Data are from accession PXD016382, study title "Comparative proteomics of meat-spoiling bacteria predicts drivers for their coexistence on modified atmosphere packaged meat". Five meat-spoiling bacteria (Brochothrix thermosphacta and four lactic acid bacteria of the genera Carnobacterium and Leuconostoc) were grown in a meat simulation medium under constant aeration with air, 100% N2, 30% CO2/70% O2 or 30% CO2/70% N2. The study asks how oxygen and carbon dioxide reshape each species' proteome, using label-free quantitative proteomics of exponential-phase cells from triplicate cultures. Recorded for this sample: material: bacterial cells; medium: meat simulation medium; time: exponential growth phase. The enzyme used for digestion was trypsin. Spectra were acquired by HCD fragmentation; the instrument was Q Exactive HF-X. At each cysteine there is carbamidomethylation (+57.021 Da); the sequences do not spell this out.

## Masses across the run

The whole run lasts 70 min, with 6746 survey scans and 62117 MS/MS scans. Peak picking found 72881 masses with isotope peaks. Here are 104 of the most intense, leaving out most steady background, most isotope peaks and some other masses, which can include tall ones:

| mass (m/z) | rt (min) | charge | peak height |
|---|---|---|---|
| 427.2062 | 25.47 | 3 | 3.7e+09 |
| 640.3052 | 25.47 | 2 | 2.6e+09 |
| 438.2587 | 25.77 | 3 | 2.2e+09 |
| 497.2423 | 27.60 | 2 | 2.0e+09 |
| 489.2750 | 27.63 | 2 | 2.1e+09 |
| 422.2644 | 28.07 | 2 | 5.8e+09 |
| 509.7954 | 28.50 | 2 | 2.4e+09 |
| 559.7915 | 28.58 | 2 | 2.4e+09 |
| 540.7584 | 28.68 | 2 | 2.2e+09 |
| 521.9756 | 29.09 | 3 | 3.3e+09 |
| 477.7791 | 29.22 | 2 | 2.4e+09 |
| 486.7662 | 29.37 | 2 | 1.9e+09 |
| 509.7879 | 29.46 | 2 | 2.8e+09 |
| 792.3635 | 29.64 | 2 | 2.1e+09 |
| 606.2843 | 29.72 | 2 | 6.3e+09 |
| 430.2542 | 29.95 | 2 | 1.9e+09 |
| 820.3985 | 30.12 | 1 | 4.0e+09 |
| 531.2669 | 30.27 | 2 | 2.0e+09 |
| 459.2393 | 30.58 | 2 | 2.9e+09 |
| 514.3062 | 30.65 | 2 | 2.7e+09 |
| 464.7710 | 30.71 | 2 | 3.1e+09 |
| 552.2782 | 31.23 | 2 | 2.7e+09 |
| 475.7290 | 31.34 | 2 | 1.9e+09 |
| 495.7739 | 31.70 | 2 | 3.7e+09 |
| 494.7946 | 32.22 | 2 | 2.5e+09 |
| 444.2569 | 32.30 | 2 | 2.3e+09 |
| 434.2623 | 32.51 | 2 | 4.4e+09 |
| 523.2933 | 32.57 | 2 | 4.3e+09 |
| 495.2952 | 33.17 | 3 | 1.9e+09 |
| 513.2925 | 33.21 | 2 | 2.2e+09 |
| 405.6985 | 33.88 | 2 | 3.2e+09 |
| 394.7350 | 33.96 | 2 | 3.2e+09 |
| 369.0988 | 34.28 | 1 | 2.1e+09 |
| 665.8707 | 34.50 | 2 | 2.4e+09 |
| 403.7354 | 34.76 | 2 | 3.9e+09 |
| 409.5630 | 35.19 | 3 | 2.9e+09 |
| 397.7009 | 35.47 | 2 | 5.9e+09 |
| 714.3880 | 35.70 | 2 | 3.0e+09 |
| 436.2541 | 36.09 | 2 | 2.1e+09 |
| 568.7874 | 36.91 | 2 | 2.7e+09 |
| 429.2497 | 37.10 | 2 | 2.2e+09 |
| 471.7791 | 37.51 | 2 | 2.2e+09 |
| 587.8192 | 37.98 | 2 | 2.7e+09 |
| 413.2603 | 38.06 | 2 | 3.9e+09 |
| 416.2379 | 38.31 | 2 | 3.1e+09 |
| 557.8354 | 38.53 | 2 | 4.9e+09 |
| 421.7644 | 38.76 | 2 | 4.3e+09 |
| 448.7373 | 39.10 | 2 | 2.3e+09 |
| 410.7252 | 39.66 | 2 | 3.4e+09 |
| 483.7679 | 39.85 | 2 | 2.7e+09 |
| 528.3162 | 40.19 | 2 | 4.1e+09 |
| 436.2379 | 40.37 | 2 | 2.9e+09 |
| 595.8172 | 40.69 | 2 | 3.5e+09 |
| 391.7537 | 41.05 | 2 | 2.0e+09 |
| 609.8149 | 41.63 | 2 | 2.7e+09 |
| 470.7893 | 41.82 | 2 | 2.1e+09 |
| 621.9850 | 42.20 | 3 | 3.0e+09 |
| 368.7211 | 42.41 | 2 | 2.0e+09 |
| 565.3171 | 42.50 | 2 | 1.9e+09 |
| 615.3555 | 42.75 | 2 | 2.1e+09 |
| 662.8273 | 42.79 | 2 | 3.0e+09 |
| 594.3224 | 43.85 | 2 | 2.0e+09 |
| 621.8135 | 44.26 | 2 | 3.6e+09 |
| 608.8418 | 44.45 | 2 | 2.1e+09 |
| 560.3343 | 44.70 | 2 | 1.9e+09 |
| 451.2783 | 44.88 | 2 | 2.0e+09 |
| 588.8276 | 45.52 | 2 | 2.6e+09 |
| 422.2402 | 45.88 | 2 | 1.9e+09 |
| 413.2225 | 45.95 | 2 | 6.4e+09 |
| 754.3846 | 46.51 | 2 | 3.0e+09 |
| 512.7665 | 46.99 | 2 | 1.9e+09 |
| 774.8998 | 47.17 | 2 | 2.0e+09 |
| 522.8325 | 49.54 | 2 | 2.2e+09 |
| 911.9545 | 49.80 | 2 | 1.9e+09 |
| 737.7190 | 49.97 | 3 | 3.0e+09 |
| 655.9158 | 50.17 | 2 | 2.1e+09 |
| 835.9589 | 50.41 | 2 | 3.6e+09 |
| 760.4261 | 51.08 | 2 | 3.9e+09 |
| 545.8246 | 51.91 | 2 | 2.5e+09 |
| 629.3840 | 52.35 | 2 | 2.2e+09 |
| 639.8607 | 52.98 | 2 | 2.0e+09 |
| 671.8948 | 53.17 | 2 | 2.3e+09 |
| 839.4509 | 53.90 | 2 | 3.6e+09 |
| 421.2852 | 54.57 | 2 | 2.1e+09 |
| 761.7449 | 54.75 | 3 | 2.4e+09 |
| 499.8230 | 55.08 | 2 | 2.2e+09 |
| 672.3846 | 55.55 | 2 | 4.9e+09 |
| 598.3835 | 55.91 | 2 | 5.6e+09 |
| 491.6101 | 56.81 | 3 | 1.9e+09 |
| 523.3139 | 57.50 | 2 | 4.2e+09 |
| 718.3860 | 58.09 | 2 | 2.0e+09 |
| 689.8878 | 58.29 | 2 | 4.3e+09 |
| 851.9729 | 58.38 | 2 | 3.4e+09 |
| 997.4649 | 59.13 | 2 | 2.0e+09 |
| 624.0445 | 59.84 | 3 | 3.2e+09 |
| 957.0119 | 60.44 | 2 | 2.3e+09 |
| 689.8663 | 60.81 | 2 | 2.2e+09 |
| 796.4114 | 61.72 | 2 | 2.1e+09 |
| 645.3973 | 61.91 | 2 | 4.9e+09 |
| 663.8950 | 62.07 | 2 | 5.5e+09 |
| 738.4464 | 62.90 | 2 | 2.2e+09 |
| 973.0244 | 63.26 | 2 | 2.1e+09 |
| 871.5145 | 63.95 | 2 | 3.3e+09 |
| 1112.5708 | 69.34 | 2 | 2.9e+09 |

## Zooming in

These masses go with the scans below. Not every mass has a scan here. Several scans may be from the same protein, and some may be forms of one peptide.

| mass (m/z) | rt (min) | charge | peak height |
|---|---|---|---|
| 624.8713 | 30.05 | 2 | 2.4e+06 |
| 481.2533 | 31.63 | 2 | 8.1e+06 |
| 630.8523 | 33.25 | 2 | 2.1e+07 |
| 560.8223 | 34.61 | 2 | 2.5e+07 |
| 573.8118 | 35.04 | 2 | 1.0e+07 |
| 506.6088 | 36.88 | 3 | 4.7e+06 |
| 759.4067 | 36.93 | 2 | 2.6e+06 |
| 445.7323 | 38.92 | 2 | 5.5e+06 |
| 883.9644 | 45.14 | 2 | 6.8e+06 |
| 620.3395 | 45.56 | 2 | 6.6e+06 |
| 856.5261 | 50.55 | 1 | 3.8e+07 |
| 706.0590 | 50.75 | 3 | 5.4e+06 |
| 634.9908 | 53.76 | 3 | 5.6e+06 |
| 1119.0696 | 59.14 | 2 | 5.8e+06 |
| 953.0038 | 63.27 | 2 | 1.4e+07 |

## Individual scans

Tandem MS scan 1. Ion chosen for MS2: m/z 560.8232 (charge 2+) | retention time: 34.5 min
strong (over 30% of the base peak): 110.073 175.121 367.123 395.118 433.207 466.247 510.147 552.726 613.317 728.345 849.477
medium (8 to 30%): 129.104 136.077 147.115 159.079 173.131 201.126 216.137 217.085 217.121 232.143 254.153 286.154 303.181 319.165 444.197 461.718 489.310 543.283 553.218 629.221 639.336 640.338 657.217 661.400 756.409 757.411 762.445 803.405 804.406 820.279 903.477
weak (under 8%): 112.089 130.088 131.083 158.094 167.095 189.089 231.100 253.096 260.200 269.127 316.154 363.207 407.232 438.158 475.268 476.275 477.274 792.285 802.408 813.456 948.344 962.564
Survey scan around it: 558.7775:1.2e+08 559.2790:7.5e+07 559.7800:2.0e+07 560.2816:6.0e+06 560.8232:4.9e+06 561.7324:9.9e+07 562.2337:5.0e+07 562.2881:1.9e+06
Best hit: ASLSTTATQIK (99%)
Fragment assignments:
ion	m/z
y1-H2O	129.104
y1-NH3	130.088
a2	131.083
y1	147.115
b2	159.079
b3-H2O	254.153
y2	260.200
y4	489.310
b6-H2O	543.283
y6	661.400
y7	762.445
y8	849.477
y9	962.564

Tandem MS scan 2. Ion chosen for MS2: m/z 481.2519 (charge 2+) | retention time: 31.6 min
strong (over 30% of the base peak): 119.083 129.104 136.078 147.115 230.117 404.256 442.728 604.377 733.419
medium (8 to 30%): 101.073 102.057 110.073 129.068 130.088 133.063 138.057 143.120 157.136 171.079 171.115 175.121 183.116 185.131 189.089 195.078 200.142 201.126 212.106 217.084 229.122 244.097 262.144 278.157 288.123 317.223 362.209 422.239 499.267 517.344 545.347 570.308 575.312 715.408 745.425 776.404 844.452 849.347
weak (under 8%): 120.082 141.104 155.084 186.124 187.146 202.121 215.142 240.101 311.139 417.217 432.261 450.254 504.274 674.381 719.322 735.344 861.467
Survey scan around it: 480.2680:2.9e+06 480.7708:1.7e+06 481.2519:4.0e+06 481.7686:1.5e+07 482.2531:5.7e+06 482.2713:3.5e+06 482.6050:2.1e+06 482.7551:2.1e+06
Best hit: TDAVALEDK (90%)
Fragment assignments:
ion	m/z
imm. E	102.057
y1-H2O	129.104
y1-NH3	130.088
y1	147.115
a2	189.089
b2	217.084
y2	262.144
b3	288.123
y4	504.274
y5	575.312
y6	674.381
y7	745.425
Probable second peptide in the scan: TQESISGIK [z=2] - b2 230.117, y3 317.223, y4 404.256, y5 517.344, y6 604.377, y7 733.419

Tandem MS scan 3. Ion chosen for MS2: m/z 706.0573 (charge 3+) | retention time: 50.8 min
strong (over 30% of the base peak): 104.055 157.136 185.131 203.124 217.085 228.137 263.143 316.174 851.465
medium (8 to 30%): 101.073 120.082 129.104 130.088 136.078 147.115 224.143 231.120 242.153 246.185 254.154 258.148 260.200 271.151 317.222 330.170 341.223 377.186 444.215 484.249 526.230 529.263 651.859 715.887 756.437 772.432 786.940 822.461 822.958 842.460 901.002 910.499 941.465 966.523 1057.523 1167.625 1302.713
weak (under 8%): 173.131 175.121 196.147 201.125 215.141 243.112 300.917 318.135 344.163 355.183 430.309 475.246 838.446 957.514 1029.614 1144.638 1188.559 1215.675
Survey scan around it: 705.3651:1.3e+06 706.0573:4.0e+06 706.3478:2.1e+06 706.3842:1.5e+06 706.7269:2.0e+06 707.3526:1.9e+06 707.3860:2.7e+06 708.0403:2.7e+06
Best hit: AIMVGTLQSADNDKLELAVK (99%)
Fragment assignments:
ion	m/z
imm. Q	101.073
imm. M	104.055
y1-H2O	129.104
y1-NH3	130.088
y1	147.115
a2	157.136
b2	185.131
internal MV-CO	203.124
internal TL	215.141
internal MV	231.120
internal LQ	242.153
y2	246.185
internal VGT	258.148
b3	316.174
y3	317.222
y4	430.309
y12^2	651.859
y13^2	715.887
y14^2	772.432
y15^2	822.958
y16-H2O^2	842.460
y16^2	851.465
y17^2	901.002
y18-H2O^2	957.514
y18^2	966.523
y9	1029.614
y10	1144.638
y11	1215.675
y12	1302.713

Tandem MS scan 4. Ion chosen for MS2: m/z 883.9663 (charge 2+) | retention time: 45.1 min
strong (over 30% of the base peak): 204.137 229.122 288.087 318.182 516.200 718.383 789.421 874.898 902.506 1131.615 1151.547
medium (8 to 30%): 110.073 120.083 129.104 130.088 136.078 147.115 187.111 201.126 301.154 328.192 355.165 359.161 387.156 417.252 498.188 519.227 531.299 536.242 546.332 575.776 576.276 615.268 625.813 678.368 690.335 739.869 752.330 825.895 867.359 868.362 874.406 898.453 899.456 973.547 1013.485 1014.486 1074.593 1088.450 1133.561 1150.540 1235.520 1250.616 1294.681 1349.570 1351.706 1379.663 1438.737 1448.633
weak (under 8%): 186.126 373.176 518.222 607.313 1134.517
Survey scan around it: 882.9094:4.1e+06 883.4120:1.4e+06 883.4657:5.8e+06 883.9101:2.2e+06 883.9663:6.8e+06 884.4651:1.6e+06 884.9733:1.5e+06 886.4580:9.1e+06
Best hit: VEVSGYGTAIAGDTGGAIK selected as M+1 (99%)
Fragment assignments:
ion	m/z
y1-H2O	129.104
y1-NH3	130.088
imm. Y	136.078
y1	147.115
a2	201.126
b2	229.122
b3	328.192
internal EVSG	373.176
y6	546.332
y8	718.383
y9	789.421
y10	902.506
y11	973.547
y12	1074.593
y13	1131.615
y14	1294.681
y15	1351.706
y16	1438.737

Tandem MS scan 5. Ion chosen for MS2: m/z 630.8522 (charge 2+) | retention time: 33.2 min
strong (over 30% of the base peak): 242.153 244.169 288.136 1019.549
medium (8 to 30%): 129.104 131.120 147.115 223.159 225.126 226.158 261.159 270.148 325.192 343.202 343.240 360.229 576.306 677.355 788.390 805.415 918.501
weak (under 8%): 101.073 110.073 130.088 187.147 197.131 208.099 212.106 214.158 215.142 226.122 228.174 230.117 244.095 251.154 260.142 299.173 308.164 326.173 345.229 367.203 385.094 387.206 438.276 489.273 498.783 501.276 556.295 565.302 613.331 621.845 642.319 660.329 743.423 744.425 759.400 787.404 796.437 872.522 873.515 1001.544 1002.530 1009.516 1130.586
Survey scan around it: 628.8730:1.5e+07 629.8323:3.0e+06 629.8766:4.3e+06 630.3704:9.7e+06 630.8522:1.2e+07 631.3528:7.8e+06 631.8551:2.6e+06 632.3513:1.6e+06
Best hit: LQTLQTSEVNK (99%)
Fragment assignments:
ion	m/z
imm. Q	101.073
y1-H2O	129.104
y1-NH3	130.088
y1	147.115
internal TL-CO	187.147
internal TL-H2O	197.131
internal QT-H2O	212.106
a2	214.158
internal TL	215.142
b2-NH3	225.126
internal QT	230.117
b2	242.153
y2	261.159
b3-H2O	325.192
b3-NH3	326.173
b3	343.202
y3	360.229
b4-H2O	438.276
y4	489.273
y9-H2O^2	501.276
y10-H2O^2	565.302
y5	576.306
precursor-H2O^2	621.845
y6-NH3	660.329
y6	677.355
y7-H2O	787.404
y7-NH3	788.390
y7	805.415
y8	918.501
y9-H2O	1001.544
y9-NH3	1002.530
y9	1019.549
y10-NH3	1130.586

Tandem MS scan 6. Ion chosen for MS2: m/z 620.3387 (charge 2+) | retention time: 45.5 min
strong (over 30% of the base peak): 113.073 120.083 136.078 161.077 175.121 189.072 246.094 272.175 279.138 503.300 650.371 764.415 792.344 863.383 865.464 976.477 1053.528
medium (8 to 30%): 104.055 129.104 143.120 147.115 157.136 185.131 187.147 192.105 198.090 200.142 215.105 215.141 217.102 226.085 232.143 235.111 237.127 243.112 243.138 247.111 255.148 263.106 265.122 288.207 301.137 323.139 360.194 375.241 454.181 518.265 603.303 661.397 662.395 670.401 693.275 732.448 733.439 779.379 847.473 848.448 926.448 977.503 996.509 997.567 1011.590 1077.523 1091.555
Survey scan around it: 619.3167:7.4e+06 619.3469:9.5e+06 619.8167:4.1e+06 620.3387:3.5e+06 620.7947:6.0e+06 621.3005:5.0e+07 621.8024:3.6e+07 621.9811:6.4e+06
Best hit: QNPMVIAVDPR (90%)
Fragment assignments:
ion	m/z
imm. M	104.055
y1	175.121
b2-NH3	226.085
b2	243.112
y2-NH3	255.148
y2	272.175
b3-NH3	323.139
b4-NH3	454.181
y6	670.401
y9	997.567
Probable second peptide in the scan: GMGMTNFQSIR [z=2] - b2 189.072, b3 246.094, y2 288.207, y3 375.241, y4 503.300, y5 650.371, y6 764.415, y7 865.464, y8 996.509, y9 1053.528

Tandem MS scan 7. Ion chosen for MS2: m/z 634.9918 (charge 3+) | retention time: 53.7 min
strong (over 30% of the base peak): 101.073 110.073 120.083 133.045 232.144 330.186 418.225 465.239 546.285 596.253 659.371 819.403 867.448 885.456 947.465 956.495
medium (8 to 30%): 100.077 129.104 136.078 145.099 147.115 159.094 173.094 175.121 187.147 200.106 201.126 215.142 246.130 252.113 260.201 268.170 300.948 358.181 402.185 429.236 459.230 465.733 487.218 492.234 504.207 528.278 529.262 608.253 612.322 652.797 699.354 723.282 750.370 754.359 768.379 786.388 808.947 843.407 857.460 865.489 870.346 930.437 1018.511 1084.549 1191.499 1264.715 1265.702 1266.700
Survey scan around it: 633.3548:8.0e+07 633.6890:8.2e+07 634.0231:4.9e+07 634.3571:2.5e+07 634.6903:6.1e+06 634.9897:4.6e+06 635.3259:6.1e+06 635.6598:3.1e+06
Best hit: IDVHFSSVAQCLQWGR (99%)
Fragment assignments:
ion	m/z
imm. Q	101.073
imm. H	110.073
imm. F	120.083
imm. C(cam)	133.045
imm. W	159.094
y1	175.121
internal AQ	200.106
a2	201.126
y2	232.144
y5^2	330.186
internal QCL	402.185
y3	418.225
y4-H2O	528.278
y4-NH3	529.262
y4	546.285
b5	612.322
y5	659.371
b6	699.354
b7-H2O	768.379
b7	786.388
y6	819.403
a8	857.460
b8-H2O	867.448
b8	885.456
y7-NH3	930.437
y7	947.465
b9	956.495
y8	1018.511
b10	1084.549

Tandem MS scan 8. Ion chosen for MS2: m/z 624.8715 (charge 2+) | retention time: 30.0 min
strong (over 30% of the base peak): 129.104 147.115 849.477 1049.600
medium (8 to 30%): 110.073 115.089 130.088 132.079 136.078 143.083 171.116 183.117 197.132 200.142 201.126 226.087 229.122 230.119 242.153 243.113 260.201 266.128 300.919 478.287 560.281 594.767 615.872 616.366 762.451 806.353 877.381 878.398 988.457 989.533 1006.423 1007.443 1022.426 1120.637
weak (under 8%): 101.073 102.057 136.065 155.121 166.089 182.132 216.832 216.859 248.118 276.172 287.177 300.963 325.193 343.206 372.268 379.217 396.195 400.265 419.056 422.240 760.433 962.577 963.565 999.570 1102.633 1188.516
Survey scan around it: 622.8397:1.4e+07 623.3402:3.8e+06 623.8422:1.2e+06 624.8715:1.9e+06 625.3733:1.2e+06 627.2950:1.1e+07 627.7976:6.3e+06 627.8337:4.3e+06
Against scan 1, the neutral mass is about 128.10 Da heavier. Shared peaks include that scan's y1, y2, y7, y8 and y9. Moved by the same mass: that scan's b2 to 287.177 (b3 here).
Best hit: KASLSTTATQIK (99%)
Fragment assignments:
ion	m/z
imm. Q	101.073
y1-H2O	129.104
y1-NH3	130.088
y1	147.115
b2-H2O	182.132
b2-NH3	183.117
b2	200.142
y2	260.201
b3	287.177
a4	372.268
b4	400.265
b9-H2O^2	422.240
precursor-H2O^2	615.872
precursor-NH3^2	616.366
b8	760.433
y7	762.451
y8	849.477
y9	962.577
b10	989.533
y10	1049.600
b11	1102.633
y11	1120.637

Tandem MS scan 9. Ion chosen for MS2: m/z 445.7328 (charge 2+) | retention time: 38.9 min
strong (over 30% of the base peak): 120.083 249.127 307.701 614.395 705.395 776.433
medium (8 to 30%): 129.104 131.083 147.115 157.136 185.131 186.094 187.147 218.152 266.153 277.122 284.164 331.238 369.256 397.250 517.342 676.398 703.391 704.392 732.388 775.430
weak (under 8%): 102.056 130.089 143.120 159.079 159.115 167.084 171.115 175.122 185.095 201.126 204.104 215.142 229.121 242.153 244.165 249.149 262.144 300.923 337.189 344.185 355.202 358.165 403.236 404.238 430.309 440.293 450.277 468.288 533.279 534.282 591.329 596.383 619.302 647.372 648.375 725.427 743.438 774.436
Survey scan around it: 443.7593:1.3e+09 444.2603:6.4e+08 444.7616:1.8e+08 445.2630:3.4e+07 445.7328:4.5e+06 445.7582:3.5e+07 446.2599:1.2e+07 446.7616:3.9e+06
Best hit: SALDELDK (90%)
Fragment assignments:
ion	m/z
imm. E	102.056
y1-H2O	129.104
y1-NH3	130.089
a2	131.083
y1	147.115
b2	159.079
y2	262.144
y5	619.302
y6	732.388
Probable second peptide in the scan: FEPSVIAK [z=2] - y2 218.152, b2 277.122, y3 331.238, y4 430.309, y5 517.342, y6 614.395, y7 743.438

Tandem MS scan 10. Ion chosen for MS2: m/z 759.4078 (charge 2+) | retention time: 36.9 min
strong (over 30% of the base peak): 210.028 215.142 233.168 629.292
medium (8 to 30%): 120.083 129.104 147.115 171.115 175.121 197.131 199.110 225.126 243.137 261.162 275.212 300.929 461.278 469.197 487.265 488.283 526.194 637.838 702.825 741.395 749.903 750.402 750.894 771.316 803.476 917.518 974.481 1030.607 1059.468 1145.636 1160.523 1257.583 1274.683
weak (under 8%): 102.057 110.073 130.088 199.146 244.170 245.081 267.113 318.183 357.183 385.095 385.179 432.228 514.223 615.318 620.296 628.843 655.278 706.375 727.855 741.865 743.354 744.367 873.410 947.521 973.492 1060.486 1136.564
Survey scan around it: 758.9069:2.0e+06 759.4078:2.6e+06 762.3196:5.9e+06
Best hit: EIEDLNTQIADKK selected as M+1 (99%)
Fragment assignments:
ion	m/z
a1	102.057
y1-H2O	129.104
y1-NH3	130.088
y1	147.115
a2	215.142
b2-H2O	225.126
b2	243.137
y2	275.212
y4	461.278
b4-H2O	469.197
y11-H2O^2	628.843
y11^2	637.838
precursor-H2O^2	749.903
precursor-NH3^2	750.402
y7	803.476
y8	917.518
y9	1030.607
y10	1145.636
y11	1274.683

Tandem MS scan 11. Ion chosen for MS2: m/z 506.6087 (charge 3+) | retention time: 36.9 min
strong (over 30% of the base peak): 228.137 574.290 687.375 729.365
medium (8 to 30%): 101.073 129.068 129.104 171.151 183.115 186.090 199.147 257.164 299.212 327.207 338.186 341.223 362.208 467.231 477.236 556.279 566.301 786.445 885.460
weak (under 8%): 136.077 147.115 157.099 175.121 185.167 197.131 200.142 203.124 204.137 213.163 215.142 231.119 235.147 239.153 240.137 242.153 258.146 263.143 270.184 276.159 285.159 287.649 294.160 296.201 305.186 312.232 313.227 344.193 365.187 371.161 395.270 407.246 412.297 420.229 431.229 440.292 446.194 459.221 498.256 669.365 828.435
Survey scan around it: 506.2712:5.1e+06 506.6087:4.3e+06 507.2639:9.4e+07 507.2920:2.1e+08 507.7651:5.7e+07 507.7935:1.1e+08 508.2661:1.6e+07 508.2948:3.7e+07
Best hit: EIEDLNTQIADKK selected as M+1 (20%); LVGRGTDSQDVIEK selected as M+1 (20%)
More than one sequence is compatible with the scan.
Fragment assignments for the first candidate:
ion	m/z
y1-H2O	129.104
y1	147.115
a2	215.142
y7-NH3	786.445

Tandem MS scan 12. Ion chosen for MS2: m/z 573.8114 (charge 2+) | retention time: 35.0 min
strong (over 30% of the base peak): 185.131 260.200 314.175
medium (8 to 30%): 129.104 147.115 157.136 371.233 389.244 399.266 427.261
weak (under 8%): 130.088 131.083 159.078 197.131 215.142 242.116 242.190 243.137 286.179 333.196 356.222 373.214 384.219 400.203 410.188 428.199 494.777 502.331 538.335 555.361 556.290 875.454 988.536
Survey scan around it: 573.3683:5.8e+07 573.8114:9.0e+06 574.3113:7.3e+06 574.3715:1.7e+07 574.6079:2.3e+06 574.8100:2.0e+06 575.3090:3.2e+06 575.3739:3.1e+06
Compared with scan 9, this peptide measures about 256.16 Da heavier. The peaks in common include scan 9's b2 and y1. Shifted by that mass: that scan's y5 to 875.454 (y7 here), y6 to 988.536 (y8 here).
Best hit: SALDELDKQK (90%)
Fragment assignments:
ion	m/z
y1-H2O	129.104
y1-NH3	130.088
a2	131.083
y1	147.115
b2	159.078
y8^2	494.777
y7	875.454
y8	988.536

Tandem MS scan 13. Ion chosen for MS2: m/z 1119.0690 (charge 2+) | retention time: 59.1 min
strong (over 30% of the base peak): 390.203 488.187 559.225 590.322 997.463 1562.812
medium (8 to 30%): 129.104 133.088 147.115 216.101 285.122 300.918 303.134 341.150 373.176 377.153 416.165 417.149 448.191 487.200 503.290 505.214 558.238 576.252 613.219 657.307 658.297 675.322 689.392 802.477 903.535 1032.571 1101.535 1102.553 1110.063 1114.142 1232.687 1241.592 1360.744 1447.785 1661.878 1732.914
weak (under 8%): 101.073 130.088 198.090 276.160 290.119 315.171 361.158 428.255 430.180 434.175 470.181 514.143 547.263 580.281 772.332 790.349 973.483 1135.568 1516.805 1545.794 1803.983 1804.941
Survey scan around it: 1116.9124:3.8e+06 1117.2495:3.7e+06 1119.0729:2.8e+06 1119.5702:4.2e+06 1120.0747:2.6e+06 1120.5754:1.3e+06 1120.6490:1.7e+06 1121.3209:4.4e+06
Best hit: QSSMAAVDSQISETLVSLNEK (99%)
Fragment assignments:
ion	m/z
a1	101.073
y1-H2O	129.104
y1-NH3	130.088
y1	147.115
b2-H2O	198.090
b2	216.101
y2	276.160
b3-H2O	285.122
internal SMA	290.119
b3	303.134
internal SLN	315.171
internal SMAA	361.158
y3-NH3	373.176
internal SSMA	377.153
y3	390.203
b4-H2O	416.165
b4-NH3	417.149
b4	434.175
b5-H2O	487.200
b5-NH3	488.187
y4	503.290
b5	505.214
b6-H2O	558.238
b6-NH3	559.225
b6	576.252
y5	590.322
b7-H2O	657.307
b7-NH3	658.297
b7	675.322
y6	689.392
b8-H2O	772.332
b8	790.349
y7	802.477
y9	1032.571
precursor-H2O^2	1110.063
y11	1232.687
y12	1360.744
y13	1447.785
y14-NH3	1545.794
y14	1562.812
y15	1661.878
y16	1732.914

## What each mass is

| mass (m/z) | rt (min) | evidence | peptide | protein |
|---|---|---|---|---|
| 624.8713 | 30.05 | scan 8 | KASLSTTATQIK | Murein transglycosylase (A0A7Z8CYL9) |
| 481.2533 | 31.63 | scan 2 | TDAVALEDK | Murein transglycosylase (A0A7Z8CYL9) |
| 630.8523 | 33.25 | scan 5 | LQTLQTSEVNK | Murein transglycosylase (A0A7Z8CYL9) |
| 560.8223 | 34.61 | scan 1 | ASLSTTATQIK | Murein transglycosylase (A0A7Z8CYL9) |
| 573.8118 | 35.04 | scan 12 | SALDELDKQK | Murein transglycosylase (A0A7Z8CYL9) |
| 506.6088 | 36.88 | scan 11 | EIEDLNTQIADKK selected as M+1 (only a guess) | Murein transglycosylase (A0A7Z8CYL9), if the peptide is right |
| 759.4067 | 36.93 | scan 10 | EIEDLNTQIADKK selected as M+1 | Murein transglycosylase (A0A7Z8CYL9) |
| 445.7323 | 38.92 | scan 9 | SALDELDK | Murein transglycosylase (A0A7Z8CYL9) |
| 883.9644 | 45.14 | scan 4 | VEVSGYGTAIAGDTGGAIK selected as M+1 | Murein transglycosylase (A0A7Z8CYL9) |
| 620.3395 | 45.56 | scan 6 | QNPMVIAVDPR | Murein transglycosylase (A0A7Z8CYL9) |
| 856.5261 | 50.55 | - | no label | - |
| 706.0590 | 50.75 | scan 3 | AIMVGTLQSADNDKLELAVK | Murein transglycosylase (A0A7Z8CYL9) |
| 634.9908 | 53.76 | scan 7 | IDVHFSSVAQCLQWGR | Murein transglycosylase (A0A7Z8CYL9) |
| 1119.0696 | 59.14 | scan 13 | QSSMAAVDSQISETLVSLNEK | Murein transglycosylase (A0A7Z8CYL9) |
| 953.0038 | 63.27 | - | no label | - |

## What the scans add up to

- Scans 1, 2, 3, 4, 5, 6, 7, 8, 9, 10, 12 and 13: 12 peptides of Murein transglycosylase (CKN69_07065, A0A7Z8CYL9). These scans cover residues 31-51, 54-77, 94-104, 123-142, 156-164, 191-200, 289-299, 307-325 and 329-344 of its 353 residues. Scan 11 may belong here too.